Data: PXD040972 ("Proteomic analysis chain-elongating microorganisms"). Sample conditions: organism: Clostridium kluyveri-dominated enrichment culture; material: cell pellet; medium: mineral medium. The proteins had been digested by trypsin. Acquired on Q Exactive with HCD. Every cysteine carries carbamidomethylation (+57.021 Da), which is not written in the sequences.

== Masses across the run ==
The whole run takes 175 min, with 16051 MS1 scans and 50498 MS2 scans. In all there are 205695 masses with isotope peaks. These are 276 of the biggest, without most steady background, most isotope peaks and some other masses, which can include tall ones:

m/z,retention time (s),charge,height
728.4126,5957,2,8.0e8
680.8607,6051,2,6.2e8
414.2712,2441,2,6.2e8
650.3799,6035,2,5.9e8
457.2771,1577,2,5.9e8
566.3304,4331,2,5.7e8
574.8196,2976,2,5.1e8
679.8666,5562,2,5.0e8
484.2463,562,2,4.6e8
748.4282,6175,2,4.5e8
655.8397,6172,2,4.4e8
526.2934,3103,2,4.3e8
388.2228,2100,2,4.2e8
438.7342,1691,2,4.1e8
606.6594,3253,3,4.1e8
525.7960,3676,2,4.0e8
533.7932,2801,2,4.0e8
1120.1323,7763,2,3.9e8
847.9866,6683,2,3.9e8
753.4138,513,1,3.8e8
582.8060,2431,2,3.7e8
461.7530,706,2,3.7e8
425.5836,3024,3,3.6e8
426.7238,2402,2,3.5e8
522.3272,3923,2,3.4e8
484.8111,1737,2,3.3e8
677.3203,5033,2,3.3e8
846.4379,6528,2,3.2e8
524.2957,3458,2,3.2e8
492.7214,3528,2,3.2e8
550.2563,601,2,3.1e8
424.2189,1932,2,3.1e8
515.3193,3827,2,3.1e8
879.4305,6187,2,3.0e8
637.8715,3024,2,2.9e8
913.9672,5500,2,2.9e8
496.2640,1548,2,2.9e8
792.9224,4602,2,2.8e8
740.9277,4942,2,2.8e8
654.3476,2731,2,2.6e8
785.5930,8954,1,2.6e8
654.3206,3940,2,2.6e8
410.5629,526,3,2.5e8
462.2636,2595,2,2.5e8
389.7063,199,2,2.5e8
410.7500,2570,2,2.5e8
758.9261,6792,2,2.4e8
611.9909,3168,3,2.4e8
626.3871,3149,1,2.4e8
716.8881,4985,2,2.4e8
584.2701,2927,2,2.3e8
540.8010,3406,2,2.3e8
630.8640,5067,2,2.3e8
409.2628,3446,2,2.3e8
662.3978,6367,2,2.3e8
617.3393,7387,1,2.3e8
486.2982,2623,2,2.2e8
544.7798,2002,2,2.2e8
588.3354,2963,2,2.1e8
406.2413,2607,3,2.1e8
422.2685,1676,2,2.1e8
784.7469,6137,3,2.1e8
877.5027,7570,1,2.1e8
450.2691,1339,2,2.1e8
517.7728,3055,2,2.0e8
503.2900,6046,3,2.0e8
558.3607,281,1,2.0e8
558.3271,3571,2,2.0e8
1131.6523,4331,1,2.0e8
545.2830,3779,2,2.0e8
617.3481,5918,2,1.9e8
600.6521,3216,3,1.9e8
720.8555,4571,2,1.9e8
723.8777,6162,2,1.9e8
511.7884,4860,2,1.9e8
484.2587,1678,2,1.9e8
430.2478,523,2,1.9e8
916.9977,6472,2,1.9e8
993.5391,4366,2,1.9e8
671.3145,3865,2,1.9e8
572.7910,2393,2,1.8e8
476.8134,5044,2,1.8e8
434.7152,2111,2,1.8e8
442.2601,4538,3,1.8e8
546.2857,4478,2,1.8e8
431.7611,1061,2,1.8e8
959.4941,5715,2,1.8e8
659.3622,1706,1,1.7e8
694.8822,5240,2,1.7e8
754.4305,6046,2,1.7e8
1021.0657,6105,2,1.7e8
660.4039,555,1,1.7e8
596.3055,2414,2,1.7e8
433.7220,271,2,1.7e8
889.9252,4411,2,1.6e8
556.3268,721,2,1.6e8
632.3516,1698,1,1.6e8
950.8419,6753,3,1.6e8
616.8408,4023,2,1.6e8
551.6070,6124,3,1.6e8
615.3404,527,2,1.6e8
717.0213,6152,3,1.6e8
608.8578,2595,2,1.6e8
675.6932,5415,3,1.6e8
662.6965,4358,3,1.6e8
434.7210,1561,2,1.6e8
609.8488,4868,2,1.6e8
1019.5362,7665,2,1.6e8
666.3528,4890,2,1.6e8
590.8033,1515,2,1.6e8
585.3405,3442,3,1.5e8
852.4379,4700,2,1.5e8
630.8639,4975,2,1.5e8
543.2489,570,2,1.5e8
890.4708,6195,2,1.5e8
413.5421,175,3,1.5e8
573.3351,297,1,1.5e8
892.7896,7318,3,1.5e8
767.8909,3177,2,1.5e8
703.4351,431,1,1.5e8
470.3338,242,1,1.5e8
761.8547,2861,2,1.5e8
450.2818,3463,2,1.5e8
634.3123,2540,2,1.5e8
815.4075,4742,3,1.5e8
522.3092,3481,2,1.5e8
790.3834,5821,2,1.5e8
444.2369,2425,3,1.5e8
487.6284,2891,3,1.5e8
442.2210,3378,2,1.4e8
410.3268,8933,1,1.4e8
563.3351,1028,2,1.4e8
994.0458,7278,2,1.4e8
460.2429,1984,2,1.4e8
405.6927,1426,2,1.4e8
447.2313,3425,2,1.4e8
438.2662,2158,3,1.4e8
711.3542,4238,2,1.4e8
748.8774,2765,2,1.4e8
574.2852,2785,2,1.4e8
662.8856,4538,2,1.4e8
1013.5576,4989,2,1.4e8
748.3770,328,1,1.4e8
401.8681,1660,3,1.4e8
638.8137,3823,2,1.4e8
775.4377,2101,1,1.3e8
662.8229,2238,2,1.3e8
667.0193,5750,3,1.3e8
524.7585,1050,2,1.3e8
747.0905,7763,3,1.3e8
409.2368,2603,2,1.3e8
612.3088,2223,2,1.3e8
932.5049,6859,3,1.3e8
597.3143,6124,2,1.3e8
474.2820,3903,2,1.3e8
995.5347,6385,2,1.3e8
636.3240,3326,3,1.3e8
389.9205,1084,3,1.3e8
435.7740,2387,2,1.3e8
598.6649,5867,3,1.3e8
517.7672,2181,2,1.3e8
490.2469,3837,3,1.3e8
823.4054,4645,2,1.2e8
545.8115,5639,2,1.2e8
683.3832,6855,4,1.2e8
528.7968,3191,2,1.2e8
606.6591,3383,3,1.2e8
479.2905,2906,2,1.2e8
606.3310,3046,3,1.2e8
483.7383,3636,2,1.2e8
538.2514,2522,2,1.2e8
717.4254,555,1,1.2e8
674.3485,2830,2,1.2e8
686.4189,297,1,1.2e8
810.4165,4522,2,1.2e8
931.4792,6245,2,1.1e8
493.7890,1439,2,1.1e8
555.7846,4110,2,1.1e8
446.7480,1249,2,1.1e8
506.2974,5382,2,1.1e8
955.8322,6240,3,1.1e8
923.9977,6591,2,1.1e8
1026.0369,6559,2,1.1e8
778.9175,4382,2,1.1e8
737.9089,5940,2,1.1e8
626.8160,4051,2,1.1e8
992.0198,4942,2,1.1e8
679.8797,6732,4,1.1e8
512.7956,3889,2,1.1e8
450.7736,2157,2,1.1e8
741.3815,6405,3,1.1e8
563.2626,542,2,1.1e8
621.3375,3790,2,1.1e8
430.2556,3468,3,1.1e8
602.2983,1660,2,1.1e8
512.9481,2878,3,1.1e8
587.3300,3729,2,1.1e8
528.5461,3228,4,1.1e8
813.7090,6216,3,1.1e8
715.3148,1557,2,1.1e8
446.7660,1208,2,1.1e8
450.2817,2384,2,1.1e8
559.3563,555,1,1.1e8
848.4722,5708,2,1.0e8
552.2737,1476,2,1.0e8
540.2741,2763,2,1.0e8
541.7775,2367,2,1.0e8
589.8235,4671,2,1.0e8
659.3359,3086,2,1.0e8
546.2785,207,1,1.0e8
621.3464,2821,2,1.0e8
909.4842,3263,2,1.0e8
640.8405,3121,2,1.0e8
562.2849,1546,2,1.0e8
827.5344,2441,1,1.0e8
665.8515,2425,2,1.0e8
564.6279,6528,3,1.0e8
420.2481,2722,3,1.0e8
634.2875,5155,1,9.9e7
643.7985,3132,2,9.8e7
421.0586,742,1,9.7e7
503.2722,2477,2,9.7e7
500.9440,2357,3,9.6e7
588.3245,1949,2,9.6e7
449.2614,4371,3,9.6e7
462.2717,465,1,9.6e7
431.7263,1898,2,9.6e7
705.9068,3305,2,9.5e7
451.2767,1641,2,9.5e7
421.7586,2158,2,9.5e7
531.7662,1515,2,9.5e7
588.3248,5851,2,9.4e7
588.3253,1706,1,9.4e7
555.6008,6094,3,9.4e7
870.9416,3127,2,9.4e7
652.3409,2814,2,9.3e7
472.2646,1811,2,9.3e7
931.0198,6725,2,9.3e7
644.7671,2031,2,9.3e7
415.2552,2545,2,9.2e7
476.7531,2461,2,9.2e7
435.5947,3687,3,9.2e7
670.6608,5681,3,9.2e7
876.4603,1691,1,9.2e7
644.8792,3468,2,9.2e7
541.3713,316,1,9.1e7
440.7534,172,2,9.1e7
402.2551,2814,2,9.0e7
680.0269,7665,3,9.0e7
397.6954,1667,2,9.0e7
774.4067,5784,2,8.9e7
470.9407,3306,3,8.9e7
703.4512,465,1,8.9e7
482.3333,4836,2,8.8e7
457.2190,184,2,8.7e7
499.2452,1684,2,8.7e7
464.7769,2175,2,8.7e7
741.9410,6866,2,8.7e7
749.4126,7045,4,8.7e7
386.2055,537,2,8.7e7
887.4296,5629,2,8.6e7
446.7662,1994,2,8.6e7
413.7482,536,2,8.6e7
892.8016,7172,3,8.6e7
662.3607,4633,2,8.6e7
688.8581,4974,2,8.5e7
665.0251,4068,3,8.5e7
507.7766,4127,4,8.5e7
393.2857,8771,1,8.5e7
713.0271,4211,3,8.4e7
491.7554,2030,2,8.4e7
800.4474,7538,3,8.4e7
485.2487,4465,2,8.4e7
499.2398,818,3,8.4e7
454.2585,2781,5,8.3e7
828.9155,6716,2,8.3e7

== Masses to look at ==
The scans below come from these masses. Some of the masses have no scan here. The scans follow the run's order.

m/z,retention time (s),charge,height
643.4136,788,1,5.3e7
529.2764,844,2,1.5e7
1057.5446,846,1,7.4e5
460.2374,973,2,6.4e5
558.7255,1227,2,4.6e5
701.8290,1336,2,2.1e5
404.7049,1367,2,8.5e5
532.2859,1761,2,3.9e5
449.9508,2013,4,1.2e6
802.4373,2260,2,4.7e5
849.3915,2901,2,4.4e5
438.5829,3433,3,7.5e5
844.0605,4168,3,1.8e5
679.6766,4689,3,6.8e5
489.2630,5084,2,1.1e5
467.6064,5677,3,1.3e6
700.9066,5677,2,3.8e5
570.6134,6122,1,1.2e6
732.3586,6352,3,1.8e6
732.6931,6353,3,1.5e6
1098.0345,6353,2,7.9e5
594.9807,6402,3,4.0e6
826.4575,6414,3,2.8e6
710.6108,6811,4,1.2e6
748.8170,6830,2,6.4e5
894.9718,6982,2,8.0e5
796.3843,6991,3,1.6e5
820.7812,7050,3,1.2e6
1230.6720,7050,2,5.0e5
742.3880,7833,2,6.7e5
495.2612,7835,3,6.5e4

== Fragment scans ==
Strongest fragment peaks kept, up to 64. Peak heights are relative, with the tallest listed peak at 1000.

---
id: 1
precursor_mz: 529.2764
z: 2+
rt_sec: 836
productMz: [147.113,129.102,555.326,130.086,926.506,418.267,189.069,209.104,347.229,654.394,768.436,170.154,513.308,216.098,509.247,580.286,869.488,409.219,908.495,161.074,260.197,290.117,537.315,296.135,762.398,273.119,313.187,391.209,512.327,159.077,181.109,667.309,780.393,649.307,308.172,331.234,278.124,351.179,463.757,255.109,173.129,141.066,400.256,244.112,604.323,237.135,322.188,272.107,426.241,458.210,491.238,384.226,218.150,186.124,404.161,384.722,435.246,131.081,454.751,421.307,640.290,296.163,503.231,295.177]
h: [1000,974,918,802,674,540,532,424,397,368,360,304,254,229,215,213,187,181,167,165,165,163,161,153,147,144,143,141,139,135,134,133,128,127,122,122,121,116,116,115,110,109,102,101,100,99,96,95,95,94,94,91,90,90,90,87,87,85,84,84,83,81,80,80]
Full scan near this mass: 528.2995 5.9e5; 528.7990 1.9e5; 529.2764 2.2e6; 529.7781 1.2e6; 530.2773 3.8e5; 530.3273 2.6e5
Best hit: MGTNVHASIK
Chance of being right: 99%
Peaks accounted for: 129.102 (y1-H2O), 130.086 (y1-NH3), 131.081 (internal GT-CO), 141.066 (internal GT-H2O), 147.113 (y1), 159.077 (internal GT), 161.074 (a2), 181.109 (internal HA-CO), 189.069 (b2), 209.104 (internal HA), 216.098 (internal TN), 237.135 (internal VH), 255.109 (internal GTN-H2O), 260.197 (y2), 272.107 (b3-H2O), 273.119 (internal GTN), 278.124 (internal HAS-H2O), 290.117 (b3), 296.135 (internal HAS), 308.172 (internal VHA), 347.229 (y3), 351.179 (internal NVH), 384.722 (y7++), 400.256 (y4-H2O), 404.161 (b4), 409.219 (internal HASI), 418.267 (y4), 426.241 (y8-H2O++), 435.246 (y8++), 454.751 (y9-H2O++), 463.757 (y9++), 503.231 (b5), 537.315 (y5-H2O), 555.326 (y5), 640.290 (b6), 654.394 (y6), 768.436 (y7), 869.488 (y8), 908.495 (y9-H2O), 926.506 (y9)

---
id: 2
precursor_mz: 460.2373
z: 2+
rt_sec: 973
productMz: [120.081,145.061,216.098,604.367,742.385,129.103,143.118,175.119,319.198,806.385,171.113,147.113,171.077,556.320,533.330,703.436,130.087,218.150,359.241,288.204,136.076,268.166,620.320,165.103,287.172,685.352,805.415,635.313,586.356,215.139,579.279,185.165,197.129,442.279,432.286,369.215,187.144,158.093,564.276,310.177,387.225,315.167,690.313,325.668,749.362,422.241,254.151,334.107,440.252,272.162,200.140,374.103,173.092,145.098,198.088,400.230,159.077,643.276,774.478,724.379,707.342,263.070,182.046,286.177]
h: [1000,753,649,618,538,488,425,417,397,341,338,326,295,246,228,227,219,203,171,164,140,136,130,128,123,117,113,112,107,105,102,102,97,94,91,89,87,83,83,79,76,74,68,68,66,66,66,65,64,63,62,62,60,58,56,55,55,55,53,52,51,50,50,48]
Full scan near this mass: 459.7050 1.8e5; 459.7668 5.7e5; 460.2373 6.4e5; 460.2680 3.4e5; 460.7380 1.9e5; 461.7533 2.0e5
Best hit: LGENM(ox)AIR
Chance of being right: 99%
Peaks accounted for: 143.118 (a2), 158.093 (y1-NH3), 171.113 (b2), 175.119 (y1), 272.162 (a3), 288.204 (y2), 359.241 (y3), 442.279 (y4-CH4SO), 556.320 (y5-CH4SO), 620.320 (y5), 742.385 (y7-CH4SO), 749.362 (y6), 806.385 (y7)

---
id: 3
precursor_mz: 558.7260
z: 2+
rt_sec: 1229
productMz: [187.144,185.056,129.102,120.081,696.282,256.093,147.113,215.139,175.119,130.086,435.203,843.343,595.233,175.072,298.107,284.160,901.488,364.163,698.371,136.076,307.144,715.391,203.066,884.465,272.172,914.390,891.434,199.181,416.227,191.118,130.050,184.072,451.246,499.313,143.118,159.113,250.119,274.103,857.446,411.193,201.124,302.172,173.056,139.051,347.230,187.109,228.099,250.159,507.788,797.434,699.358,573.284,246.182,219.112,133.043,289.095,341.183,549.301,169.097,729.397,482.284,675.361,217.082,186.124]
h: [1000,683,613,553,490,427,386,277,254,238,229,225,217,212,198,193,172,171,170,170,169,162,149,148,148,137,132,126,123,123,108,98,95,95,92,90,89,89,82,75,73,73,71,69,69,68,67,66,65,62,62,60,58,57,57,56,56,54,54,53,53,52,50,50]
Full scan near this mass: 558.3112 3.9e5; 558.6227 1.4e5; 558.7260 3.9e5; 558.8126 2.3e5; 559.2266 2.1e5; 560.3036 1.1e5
Best hit: DSAFTCAGCK
Chance of being right: 99%
Peaks accounted for: 120.081 (F immonium), 129.102 (y1-H2O), 130.086 (y1-NH3), 133.043 (C(cam) immonium), 147.113 (y1), 175.072 (a2), 185.056 (b2-H2O), 191.118 (internal AF-CO), 203.066 (b2), 219.112 (internal AF), 256.093 (b3-H2O), 274.103 (b3), 289.095 (internal CAG), 307.144 (y2), 364.163 (y3), 435.203 (y4), 595.233 (y5), 696.282 (y6), 843.343 (y7), 914.390 (y8)

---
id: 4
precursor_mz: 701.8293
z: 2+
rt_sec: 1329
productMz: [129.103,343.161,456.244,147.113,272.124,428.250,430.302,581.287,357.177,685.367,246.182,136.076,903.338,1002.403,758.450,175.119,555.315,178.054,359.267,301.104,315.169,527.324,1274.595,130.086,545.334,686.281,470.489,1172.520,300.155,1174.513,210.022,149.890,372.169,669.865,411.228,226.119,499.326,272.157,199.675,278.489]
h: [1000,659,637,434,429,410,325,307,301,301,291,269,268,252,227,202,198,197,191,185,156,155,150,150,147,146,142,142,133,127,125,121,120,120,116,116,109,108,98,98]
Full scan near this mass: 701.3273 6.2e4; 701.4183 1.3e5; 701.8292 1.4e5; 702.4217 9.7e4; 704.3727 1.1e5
Best hit: KTGLVGCSECYK isolated at M+1
Chance of being right: 90%
Peaks accounted for: 129.103 (y1-H2O), 130.086 (y1-NH3), 136.076 (Y immonium), 147.113 (y1), 499.326 (b5), 686.281 (y5), 903.338 (y7), 1002.403 (y8), 1172.520 (y10)

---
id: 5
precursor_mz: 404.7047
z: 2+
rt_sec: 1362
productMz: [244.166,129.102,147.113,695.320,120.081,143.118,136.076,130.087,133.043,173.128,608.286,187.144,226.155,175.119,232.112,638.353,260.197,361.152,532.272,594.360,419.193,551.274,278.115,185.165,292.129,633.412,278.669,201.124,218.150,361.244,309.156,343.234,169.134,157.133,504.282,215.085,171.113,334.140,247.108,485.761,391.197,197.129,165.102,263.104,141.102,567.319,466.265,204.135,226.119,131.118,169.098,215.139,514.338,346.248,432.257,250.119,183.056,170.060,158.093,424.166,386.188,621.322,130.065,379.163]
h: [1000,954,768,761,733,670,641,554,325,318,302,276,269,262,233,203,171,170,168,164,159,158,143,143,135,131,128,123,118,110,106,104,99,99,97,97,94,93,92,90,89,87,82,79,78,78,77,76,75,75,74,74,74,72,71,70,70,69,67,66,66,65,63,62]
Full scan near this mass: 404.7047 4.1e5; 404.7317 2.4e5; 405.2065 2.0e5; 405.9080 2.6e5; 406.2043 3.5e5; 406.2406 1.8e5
Best hit: ISGFCPK
Chance of being right: 75%
Peaks accounted for: 120.081 (F immonium), 129.102 (y1-H2O), 130.087 (y1-NH3), 133.043 (C(cam) immonium), 147.113 (y1), 173.128 (a2), 201.124 (b2), 226.155 (y2-H2O), 244.166 (y2), 292.129 (internal SGF), 386.188 (y3-H2O), 608.286 (y5), 695.320 (y6)

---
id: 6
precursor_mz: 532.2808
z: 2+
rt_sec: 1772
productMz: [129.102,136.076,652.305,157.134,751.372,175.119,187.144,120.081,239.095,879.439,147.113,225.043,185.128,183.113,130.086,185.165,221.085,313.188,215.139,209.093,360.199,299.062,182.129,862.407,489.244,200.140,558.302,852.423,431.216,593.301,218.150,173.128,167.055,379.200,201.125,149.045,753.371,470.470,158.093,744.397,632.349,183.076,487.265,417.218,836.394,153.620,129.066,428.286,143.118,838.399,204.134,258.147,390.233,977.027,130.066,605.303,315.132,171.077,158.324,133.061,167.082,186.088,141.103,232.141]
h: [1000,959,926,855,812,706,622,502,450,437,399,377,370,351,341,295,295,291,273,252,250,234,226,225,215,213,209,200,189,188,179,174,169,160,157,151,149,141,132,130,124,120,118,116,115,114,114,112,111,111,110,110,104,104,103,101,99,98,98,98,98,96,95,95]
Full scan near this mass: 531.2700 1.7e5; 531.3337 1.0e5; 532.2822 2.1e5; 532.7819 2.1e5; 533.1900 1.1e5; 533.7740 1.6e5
Best hit: ALQVYENAR
Chance of being right: 99%
Peaks accounted for: 136.076 (Y immonium), 157.134 (a2), 158.093 (y1-NH3), 175.119 (y1), 185.128 (b2), 313.188 (b3), 315.132 (internal ENA), 360.199 (y3), 431.216 (y7-H2O++), 489.244 (y4), 652.305 (y5), 751.372 (y6), 862.407 (y7-NH3), 879.439 (y7)

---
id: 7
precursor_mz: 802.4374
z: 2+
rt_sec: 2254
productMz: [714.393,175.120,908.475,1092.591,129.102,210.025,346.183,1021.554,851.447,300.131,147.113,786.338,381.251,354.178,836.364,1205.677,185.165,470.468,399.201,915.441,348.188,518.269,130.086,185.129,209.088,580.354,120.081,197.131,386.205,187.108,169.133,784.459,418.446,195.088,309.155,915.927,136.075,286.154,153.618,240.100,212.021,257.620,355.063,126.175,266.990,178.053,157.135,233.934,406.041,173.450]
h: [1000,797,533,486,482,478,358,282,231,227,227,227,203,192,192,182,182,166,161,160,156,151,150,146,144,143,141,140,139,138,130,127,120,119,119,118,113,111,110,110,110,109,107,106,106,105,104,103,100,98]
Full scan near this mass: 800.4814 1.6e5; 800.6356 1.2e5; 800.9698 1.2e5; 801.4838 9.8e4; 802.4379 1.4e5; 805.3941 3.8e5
Best hit: VNGGAIALGHPVGASGAR
Chance of being right: 90%
Peaks accounted for: 175.120 (y1), 286.154 (y3-NH3), 300.131 (internal NGGA), 399.201 (b5), 518.269 (y6), 714.393 (y8), 851.447 (y9), 908.475 (y10), 1021.554 (y11), 1092.591 (y12), 1205.677 (y13)

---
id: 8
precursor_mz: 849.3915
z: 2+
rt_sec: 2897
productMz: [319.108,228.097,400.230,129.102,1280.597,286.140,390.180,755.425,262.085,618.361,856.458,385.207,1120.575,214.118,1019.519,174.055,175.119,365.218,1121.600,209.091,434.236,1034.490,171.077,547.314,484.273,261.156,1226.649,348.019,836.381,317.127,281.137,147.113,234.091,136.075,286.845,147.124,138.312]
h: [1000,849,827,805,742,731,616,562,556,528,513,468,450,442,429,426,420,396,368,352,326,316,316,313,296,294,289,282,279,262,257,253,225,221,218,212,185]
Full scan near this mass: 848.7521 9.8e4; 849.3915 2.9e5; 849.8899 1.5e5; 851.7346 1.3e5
Best hit: TCGVCTYTHALASTR
Chance of being right: 99%
Peaks accounted for: 136.075 (Y immonium), 175.119 (y1), 234.091 (a2), 262.085 (b2), 317.127 (internal CGV), 319.108 (b3), 434.236 (y4), 547.314 (y5), 618.361 (y6), 755.425 (y7), 856.458 (y8), 1019.519 (y9), 1120.575 (y10), 1280.597 (y11)

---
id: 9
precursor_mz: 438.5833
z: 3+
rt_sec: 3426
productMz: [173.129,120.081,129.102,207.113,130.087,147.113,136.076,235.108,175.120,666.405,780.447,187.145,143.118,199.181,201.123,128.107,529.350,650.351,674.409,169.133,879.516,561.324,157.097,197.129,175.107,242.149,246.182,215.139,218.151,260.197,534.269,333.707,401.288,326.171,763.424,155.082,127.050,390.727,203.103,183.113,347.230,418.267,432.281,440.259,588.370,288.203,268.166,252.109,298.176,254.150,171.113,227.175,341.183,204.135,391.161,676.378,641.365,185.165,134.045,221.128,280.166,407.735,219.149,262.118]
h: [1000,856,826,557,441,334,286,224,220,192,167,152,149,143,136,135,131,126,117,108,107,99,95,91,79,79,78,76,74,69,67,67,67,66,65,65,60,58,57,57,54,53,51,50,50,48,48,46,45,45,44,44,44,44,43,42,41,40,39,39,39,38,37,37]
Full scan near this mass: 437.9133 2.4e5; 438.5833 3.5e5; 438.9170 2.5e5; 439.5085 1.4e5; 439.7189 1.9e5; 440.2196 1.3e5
Best hit: SISFVNHQILR
Chance of being right: 99%
Peaks accounted for: 120.081 (F immonium), 173.129 (a2), 175.120 (y1), 183.113 (b2-H2O), 201.123 (b2), 288.203 (y2), 333.707 (y5++), 390.727 (y6++), 401.288 (y3), 440.259 (y7++), 529.350 (y4), 666.405 (y5), 763.424 (y6-NH3), 780.447 (y6), 879.516 (y7)

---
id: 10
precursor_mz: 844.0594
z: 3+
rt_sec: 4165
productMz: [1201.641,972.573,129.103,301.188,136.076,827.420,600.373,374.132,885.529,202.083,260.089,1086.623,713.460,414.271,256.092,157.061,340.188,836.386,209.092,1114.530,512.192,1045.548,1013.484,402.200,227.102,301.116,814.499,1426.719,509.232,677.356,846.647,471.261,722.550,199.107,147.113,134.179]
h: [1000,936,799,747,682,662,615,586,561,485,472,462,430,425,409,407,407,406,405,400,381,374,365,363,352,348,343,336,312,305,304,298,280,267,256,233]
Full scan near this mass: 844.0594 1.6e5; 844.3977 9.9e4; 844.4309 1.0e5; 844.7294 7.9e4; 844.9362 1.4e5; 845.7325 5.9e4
Best hit: none found
Several fragments fit a peptide of similar m/z: NSGDLDNSATLSVIGPK/2 at m/z 844.43, with 147.113 (y1), 202.083 (b2), 301.188 (y3), 374.132 (b4), 414.271 (y4), 600.373 (y6), 713.460 (y7), 814.499 (y8), 972.573 (y10), 1201.641 (y12)

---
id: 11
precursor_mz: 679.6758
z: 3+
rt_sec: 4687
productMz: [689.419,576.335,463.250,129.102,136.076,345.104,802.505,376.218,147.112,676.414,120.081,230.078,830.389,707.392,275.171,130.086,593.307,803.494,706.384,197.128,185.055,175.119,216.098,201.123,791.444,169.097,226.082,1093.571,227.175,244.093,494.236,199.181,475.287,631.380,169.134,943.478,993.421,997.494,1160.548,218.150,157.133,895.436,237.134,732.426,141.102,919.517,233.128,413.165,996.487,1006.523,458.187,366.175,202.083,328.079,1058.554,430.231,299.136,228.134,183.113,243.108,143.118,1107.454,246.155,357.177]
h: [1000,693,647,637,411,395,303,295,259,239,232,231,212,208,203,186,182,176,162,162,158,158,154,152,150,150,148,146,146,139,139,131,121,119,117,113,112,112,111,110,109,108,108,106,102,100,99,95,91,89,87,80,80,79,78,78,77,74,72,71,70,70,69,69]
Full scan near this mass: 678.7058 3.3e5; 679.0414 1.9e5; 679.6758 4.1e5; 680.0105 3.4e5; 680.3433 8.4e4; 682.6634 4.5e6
Best hit: DNDLKYDENQIIISTGAK
Chance of being right: 99%
Peaks accounted for: 129.102 (y1-H2O), 130.086 (y1-NH3), 136.076 (Y immonium), 147.112 (y1), 199.181 (internal II-CO), 201.123 (y2-NH3), 202.083 (a2), 216.098 (internal EN-CO), 218.150 (y2), 226.082 (internal EN-H2O), 227.175 (internal II), 230.078 (b2), 243.108 (internal NQ), 244.093 (internal EN), 275.171 (y3), 328.079 (b3-NH3), 345.104 (b3), 366.175 (b6-H2O++), 376.218 (y4), 458.187 (b4), 463.250 (y5), 576.335 (y6), 689.419 (y7), 802.505 (y8), 993.421 (b8), 1107.454 (b9)

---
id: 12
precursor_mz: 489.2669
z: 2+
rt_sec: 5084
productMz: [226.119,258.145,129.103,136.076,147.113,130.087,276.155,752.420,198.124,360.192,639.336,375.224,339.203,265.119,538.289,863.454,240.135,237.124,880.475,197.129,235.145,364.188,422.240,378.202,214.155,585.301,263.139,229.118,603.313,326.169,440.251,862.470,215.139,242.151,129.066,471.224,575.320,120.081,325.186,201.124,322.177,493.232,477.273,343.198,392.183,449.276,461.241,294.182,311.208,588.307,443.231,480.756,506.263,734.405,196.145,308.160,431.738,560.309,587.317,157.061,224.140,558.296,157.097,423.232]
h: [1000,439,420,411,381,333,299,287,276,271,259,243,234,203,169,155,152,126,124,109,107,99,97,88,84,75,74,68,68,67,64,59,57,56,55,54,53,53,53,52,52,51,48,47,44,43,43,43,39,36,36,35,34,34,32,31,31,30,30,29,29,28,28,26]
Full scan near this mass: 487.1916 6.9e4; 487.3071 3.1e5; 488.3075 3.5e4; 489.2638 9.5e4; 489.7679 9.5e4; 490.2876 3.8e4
Best hit: PQITYVEK
Chance of being right: 99%
Peaks accounted for: 129.103 (y1-H2O), 130.087 (y1-NH3), 136.076 (Y immonium), 147.113 (y1), 197.129 (internal IT-H2O), 198.124 (a2), 201.124 (internal VE-CO), 214.155 (internal QI-CO), 215.139 (internal IT), 226.119 (b2), 229.118 (internal VE), 235.145 (internal YV-CO), 237.124 (internal TY-CO), 242.151 (internal QI), 258.145 (y2-H2O), 263.139 (internal YV), 265.119 (internal TY), 276.155 (y2), 311.208 (a3), 322.177 (b3-NH3), 325.186 (internal QIT-H2O), 339.203 (b3), 343.198 (internal QIT), 360.192 (internal ITY-H2O), 364.188 (internal TYV), 375.224 (y3), 378.202 (internal ITY), 392.183 (internal YVE), 422.240 (b4-H2O), 431.738 (y7-H2O++), 440.251 (b4), 477.273 (internal ITYV), 480.756 (prec-NH3++), 493.232 (internal TYVE), 506.263 (internal QITY), 538.289 (y4), 575.320 (a5), 585.301 (b5-H2O), 603.313 (b5), 639.336 (y5), 734.405 (y6-H2O), 752.420 (y6), 862.470 (y7-H2O), 863.454 (y7-NH3), 880.475 (y7)

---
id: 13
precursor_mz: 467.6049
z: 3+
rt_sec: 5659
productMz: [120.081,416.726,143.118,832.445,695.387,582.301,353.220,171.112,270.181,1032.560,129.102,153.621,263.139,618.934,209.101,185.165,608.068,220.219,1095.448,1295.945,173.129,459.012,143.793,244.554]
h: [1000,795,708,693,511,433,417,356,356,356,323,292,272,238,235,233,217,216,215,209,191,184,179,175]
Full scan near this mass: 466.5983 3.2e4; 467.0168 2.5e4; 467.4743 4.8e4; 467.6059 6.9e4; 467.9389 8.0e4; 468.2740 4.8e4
Best hit: VGLVTVHLYRPF
Chance of being right: 99%
Peaks accounted for: 120.081 (F immonium), 129.102 (a2), 143.118 (internal GL-CO), 171.112 (internal GL), 263.139 (y2), 270.181 (b3), 416.726 (y6++), 582.301 (y4), 695.387 (y5), 832.445 (y6), 1032.560 (y8)

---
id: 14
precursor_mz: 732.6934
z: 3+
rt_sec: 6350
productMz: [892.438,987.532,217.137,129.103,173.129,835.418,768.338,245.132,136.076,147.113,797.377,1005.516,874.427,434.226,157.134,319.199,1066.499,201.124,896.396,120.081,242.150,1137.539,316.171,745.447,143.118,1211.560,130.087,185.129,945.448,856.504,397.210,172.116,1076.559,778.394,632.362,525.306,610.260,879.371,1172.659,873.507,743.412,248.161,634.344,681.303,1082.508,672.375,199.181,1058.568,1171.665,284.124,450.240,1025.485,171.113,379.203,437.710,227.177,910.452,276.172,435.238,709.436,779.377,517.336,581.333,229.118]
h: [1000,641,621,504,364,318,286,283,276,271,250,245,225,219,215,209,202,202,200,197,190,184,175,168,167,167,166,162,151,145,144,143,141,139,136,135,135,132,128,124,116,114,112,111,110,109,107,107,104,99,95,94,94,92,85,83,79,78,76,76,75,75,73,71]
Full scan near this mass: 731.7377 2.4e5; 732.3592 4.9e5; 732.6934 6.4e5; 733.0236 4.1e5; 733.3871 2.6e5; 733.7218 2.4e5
Best hit: TVGTQMQQAIAGIQSACATMK isolated at M+1
Chance of being right: 99%
Peaks accounted for: 129.103 (y1-H2O), 130.087 (y1-NH3), 147.113 (y1), 173.129 (a2), 201.124 (b2), 242.150 (internal IAG), 379.203 (y3), 450.240 (y4), 610.260 (y5), 681.303 (y6), 768.338 (y7), 879.371 (y8-NH3), 896.396 (y8), 945.448 (b9), 1066.499 (y10), 1137.539 (y11)

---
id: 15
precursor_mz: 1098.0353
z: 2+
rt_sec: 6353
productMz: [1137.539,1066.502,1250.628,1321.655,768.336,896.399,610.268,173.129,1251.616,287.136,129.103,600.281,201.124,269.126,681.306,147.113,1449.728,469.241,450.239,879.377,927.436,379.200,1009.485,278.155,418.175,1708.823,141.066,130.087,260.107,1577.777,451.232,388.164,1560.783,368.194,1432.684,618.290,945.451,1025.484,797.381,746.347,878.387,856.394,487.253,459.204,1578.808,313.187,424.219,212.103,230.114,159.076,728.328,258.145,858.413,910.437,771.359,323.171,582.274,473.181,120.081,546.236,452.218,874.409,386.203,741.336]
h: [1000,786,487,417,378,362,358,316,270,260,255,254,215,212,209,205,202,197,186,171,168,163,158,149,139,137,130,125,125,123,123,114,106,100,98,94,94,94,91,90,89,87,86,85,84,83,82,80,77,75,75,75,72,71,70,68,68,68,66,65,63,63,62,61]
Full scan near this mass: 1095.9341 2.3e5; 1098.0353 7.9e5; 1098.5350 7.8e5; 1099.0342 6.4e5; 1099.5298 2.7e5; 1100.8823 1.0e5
Best hit: TVGTQMQQAIAGIQSACATMK
Chance of being right: 90%
Alternatives: TVGQTMQQAIAGIQSACATMK (prob. 5%)
Two adjacent residues could be the other way round.
Peaks accounted for under the best match: 129.103 (y1-H2O), 130.087 (y1-NH3), 141.066 (internal GT-H2O), 147.113 (y1), 159.076 (internal GT), 173.129 (a2), 201.124 (b2), 212.103 (internal TQ-H2O), 230.114 (internal TQ), 258.145 (b3), 260.107 (internal QM), 269.126 (internal GTQ-H2O), 278.155 (y2), 287.136 (internal GTQ), 313.187 (internal QAI), 379.200 (y3), 386.203 (internal VGTQ), 388.164 (internal QMQ), 418.175 (internal GTQM), 450.239 (y4), 459.204 (internal MQQA), 469.241 (b5-H2O), 487.253 (b5), 600.281 (b6-H2O), 610.268 (y5), 618.290 (b6), 681.306 (y6), 728.328 (b7-H2O), 746.347 (b7), 768.336 (y7), 856.394 (b8-H2O), 874.409 (b8), 878.387 (y8-H2O), 879.377 (y8-NH3), 896.399 (y8), 910.437 (y17-NH3++), 927.436 (b9-H2O), 945.451 (b9), 1009.485 (y9), 1066.502 (y10), 1137.539 (y11), 1250.628 (y12), 1321.655 (y13), 1432.684 (y14-NH3), 1449.728 (y14), 1577.777 (y15), 1708.823 (y16)

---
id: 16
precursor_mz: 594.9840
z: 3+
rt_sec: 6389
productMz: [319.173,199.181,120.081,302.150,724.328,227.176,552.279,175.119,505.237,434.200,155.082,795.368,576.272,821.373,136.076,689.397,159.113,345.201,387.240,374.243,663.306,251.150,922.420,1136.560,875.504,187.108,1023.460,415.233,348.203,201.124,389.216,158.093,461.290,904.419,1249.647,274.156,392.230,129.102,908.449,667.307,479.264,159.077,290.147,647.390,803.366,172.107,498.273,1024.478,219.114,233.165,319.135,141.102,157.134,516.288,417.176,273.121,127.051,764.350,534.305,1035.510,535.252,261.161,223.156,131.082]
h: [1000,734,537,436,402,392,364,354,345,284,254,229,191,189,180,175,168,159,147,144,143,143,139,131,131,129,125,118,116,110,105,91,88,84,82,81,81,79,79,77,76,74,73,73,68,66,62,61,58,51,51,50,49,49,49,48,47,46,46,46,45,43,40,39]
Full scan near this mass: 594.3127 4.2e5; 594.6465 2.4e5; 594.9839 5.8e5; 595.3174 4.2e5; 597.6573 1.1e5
Best hit: VSPLHLIDIAGDYVDR
Chance of being right: 99%
Peaks accounted for: 136.076 (Y immonium), 158.093 (y1-NH3), 159.113 (a2), 175.119 (y1), 187.108 (b2), 273.121 (y2-NH3), 290.147 (y2), 348.203 (internal PLH), 389.216 (y3), 461.290 (internal PLHL), 479.264 (internal HLID), 534.305 (b5), 535.252 (y4-NH3), 552.279 (y4), 647.390 (b6), 667.307 (y5), 689.397 (internal PLHLID), 724.328 (y6), 795.368 (y7), 875.504 (b8), 908.449 (y8), 1136.560 (y10), 1249.647 (y11)

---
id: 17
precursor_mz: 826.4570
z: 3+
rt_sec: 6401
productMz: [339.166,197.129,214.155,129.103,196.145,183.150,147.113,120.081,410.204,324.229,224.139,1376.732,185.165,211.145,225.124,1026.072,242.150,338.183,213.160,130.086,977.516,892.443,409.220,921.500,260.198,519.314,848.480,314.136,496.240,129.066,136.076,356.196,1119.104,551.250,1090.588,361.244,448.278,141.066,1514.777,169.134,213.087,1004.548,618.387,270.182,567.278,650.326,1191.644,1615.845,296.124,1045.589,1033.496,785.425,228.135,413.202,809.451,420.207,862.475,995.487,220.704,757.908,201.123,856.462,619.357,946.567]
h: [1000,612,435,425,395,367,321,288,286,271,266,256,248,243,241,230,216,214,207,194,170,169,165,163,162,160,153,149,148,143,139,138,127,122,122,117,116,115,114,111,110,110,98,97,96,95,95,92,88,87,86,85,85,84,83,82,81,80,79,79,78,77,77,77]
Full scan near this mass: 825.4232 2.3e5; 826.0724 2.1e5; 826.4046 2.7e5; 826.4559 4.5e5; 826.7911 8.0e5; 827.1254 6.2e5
Best hit: QLNAPILLTHGQTLETEVASTIK
Chance of being right: 99%
Peaks accounted for: 129.103 (y1-H2O), 130.086 (y1-NH3), 147.113 (y1), 183.150 (internal PI-CO), 211.145 (internal PI), 214.155 (a2), 224.139 (b2-H2O), 225.124 (b2-NH3), 228.135 (internal LN), 242.150 (b2), 260.198 (y2), 324.229 (internal PIL), 338.183 (b3-H2O), 339.166 (b3-NH3), 356.196 (b3), 361.244 (y3), 409.220 (b4-H2O), 410.204 (b4-NH3), 448.278 (y4), 519.314 (y5), 618.387 (y6), 619.357 (b6-H2O), 848.480 (y8), 921.500 (b17-H2O++), 946.567 (b9-H2O), 977.516 (y9), 1026.072 (y19++), 1090.588 (y10), 1191.644 (y11), 1376.732 (y13)

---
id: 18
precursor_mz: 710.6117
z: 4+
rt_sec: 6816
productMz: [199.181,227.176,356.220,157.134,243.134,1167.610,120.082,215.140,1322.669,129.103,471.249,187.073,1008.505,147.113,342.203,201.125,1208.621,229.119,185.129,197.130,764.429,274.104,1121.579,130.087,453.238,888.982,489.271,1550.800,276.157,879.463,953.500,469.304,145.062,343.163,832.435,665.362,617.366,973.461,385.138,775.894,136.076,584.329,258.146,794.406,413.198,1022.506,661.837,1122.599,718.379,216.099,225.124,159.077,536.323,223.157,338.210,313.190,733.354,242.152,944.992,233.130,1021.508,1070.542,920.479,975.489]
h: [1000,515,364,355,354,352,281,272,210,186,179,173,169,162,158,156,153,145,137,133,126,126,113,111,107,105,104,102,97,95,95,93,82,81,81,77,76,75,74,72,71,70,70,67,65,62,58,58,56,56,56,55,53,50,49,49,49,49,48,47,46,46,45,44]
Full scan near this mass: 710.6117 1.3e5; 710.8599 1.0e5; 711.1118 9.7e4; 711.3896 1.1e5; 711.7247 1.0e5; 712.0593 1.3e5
Best hit: ALQSGEIDANFFQHIPYLEEFNKK isolated at M+1
Chance of being right: 85%
Peaks accounted for: 120.082 (F immonium), 129.103 (y1-H2O), 130.087 (y1-NH3), 136.076 (Y immonium), 147.113 (y1), 157.134 (a2), 185.129 (b2), 274.104 (internal SGE), 313.190 (b3), 413.198 (internal FQH), 536.323 (y4), 665.362 (y5), 794.406 (y6), 920.479 (y14++), 1070.542 (y8), 1167.610 (y9)

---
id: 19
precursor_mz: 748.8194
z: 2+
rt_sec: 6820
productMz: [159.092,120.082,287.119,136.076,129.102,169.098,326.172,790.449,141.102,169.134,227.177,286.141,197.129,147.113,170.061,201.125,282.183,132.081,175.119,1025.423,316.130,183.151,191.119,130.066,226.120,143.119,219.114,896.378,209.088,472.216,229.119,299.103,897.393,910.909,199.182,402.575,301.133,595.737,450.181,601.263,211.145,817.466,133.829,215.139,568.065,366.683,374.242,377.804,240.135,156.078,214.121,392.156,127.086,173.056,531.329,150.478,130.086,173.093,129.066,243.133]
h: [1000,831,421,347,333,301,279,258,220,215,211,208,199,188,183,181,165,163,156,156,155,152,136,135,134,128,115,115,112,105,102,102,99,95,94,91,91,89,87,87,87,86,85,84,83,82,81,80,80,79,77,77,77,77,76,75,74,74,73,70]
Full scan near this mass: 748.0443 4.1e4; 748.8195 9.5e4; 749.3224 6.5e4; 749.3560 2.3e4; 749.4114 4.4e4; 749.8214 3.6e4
Best hit: DGLWEAFNNYHM
Chance of being right: 99%
Peaks accounted for: 120.082 (F immonium), 136.076 (Y immonium), 159.092 (W immonium), 173.056 (b2), 286.141 (b3), 287.119 (y2), 392.156 (internal NNY), 450.181 (y3), 472.216 (b4), 601.263 (b5), 896.378 (y7), 1025.423 (y8)

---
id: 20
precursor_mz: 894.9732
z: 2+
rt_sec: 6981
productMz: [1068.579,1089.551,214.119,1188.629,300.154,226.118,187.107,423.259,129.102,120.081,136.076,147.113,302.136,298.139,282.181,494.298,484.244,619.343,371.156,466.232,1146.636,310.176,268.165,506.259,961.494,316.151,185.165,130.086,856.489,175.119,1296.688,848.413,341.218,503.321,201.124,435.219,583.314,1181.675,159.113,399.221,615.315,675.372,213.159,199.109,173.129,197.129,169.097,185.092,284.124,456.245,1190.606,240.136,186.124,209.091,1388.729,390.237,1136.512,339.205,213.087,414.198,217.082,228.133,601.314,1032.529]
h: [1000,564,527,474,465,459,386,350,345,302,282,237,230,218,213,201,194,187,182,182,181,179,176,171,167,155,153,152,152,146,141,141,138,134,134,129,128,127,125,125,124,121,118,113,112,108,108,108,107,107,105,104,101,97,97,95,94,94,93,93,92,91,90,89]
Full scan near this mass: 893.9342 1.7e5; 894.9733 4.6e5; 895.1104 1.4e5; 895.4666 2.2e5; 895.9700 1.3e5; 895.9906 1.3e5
Best hit: VSVDSIVGAINDLASNSK
Chance of being right: 99%
Peaks accounted for: 129.102 (y1-H2O), 130.086 (y1-NH3), 147.113 (y1), 159.113 (a2), 169.097 (b2-H2O), 187.107 (b2), 228.133 (internal VGA), 268.165 (b3-H2O), 284.124 (internal SVD-H2O), 298.139 (internal DSI-H2O), 300.154 (internal DLA), 302.136 (internal SVD), 316.151 (internal DSI), 341.218 (internal IVGA), 414.198 (internal AIND), 435.219 (y4), 456.245 (internal INDL), 506.259 (y5), 583.314 (b6-H2O), 601.314 (b6), 619.343 (y6), 848.413 (y8), 961.494 (y9), 1032.529 (y10), 1089.551 (y11), 1188.629 (y12), 1388.729 (y14)

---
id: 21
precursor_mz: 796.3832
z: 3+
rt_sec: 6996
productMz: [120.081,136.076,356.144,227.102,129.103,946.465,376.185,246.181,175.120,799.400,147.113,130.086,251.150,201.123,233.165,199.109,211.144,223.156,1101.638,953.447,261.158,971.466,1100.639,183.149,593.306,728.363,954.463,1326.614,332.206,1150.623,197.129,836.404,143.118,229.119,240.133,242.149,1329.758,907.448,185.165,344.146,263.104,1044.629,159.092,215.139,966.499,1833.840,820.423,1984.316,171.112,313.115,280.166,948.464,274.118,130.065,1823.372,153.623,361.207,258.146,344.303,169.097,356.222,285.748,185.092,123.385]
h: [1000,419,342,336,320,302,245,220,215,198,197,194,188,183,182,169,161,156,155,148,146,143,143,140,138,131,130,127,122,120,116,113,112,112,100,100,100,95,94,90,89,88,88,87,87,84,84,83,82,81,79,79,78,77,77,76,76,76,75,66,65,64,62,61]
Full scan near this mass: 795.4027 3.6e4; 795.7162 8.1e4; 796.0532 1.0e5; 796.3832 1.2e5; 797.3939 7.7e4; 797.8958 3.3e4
Best hit: HIVNEFGSSPEEIFAGYFDVK isolated at M+2
Chance of being right: 99%
Peaks accounted for: 120.081 (F immonium), 129.103 (y1-H2O), 130.086 (y1-NH3), 136.076 (Y immonium), 147.113 (y1), 223.156 (a2), 246.181 (y2), 251.150 (b2), 332.206 (b3-H2O), 356.144 (internal PEE), 361.207 (y3), 593.306 (b5), 728.363 (y6), 799.400 (y7), 946.465 (y8), 953.447 (b9-H2O), 971.466 (b9), 1326.614 (b12)

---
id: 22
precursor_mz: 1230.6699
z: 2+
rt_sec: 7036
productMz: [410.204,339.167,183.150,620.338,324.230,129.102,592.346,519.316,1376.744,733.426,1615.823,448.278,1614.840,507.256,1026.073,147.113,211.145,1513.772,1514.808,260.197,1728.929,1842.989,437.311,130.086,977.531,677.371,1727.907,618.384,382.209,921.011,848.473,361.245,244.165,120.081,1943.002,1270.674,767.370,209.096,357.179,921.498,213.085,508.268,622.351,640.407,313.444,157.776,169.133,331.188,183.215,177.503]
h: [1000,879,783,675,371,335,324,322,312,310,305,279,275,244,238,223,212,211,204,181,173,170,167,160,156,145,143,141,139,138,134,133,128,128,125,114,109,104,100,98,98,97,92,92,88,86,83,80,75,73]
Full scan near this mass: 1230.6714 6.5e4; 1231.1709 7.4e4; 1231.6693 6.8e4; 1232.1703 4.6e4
Against scan 17, this peptide measures about 17.02 Da lighter. Recurring here: scan 17's y3, y4, y5, y6, y8, y9, y13 and y19++. Shifted by that mass: scan 17's b3 to 339.167.
Best hit: (pyro)-QLNAPILLTHGQTLETEVASTIK
Chance of being right: 99%
Peaks accounted for: 129.102 (y1-H2O), 130.086 (y1-NH3), 147.113 (y1), 183.150 (internal PI-CO), 211.145 (internal PI), 260.197 (y2), 324.230 (internal PIL), 339.167 (b3), 361.245 (y3), 382.209 (a4), 410.204 (b4), 437.311 (internal PILL), 448.278 (y4), 507.256 (b5), 519.316 (y5), 592.346 (a6), 618.384 (y6), 620.338 (b6), 677.371 (b13-NH3++), 733.426 (b7), 848.473 (y8), 921.011 (y17++), 977.531 (y9), 1026.073 (y19++), 1376.744 (y13), 1513.772 (y14), 1614.840 (y15), 1727.907 (y16)

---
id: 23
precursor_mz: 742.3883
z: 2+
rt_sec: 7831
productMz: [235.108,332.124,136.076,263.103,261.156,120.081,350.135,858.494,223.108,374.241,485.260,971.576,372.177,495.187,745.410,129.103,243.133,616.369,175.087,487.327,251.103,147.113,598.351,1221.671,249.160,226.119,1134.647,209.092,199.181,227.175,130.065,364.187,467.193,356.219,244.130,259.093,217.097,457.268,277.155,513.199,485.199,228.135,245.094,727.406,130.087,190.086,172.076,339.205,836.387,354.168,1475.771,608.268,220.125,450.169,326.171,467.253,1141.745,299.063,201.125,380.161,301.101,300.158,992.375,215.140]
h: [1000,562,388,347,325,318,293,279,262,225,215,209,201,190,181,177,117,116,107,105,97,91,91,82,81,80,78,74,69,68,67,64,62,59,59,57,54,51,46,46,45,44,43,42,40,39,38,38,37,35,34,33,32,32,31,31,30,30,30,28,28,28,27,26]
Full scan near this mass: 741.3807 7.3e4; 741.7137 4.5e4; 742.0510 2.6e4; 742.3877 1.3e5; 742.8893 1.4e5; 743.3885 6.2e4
Best hit: DFSYIIEELLNK
Chance of being right: 99%
Peaks accounted for: 120.081 (F immonium), 129.103 (y1-H2O), 130.087 (y1-NH3), 136.076 (Y immonium), 147.113 (y1), 199.181 (internal II-CO), 215.140 (internal IE-CO), 223.108 (internal SY-CO), 227.175 (internal II), 228.135 (internal LN), 235.108 (a2), 243.133 (internal IE), 244.130 (y2-NH3), 245.094 (b2-H2O), 249.160 (internal YI-CO), 251.103 (internal SY), 259.093 (internal EE), 261.156 (y2), 263.103 (b2), 277.155 (internal YI), 332.124 (b3-H2O), 350.135 (b3), 354.168 (internal IEE-H2O), 356.219 (internal IIE), 364.187 (internal SYI), 372.177 (internal IEE), 374.241 (y3), 485.260 (internal IIEE), 487.327 (y4), 495.187 (b4-H2O), 513.199 (b4), 598.351 (y5-H2O), 608.268 (b5-H2O), 616.369 (y5), 727.406 (y6-H2O), 745.410 (y6), 858.494 (y7), 971.576 (y8), 1134.647 (y9), 1221.671 (y10)

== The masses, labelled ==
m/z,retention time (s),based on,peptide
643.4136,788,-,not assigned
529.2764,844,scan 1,MGTNVHASIK
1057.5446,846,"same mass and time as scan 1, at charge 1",MGTNVHASIK
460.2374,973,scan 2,LGENM(ox)AIR
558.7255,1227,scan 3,DSAFTCAGCK
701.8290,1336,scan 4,KTGLVGCSECYK isolated at M+1
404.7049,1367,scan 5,ISGFCPK (uncertain)
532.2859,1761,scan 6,ALQVYENAR
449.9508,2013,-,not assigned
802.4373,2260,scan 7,VNGGAIALGHPVGASGAR
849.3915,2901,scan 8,TCGVCTYTHALASTR
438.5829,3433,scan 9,SISFVNHQILR
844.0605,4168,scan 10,not assigned
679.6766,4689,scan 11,DNDLKYDENQIIISTGAK
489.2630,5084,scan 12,PQITYVEK
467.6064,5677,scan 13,VGLVTVHLYRPF
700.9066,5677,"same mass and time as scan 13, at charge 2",VGLVTVHLYRPF
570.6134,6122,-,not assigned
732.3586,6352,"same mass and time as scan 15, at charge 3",TVGTQMQQAIAGIQSACATMK
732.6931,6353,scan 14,TVGTQMQQAIAGIQSACATMK isolated at M+1
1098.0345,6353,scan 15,TVGTQMQQAIAGIQSACATMK
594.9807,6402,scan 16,VSPLHLIDIAGDYVDR
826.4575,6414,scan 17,QLNAPILLTHGQTLETEVASTIK
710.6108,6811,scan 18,ALQSGEIDANFFQHIPYLEEFNKK isolated at M+1
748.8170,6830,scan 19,DGLWEAFNNYHM
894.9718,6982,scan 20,VSVDSIVGAINDLASNSK
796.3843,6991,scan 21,HIVNEFGSSPEEIFAGYFDVK isolated at M+2
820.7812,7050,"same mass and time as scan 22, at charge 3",(pyro)-QLNAPILLTHGQTLETEVASTIK
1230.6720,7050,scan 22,(pyro)-QLNAPILLTHGQTLETEVASTIK
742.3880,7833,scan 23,DFSYIIEELLNK
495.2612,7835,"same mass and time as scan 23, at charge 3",DFSYIIEELLNK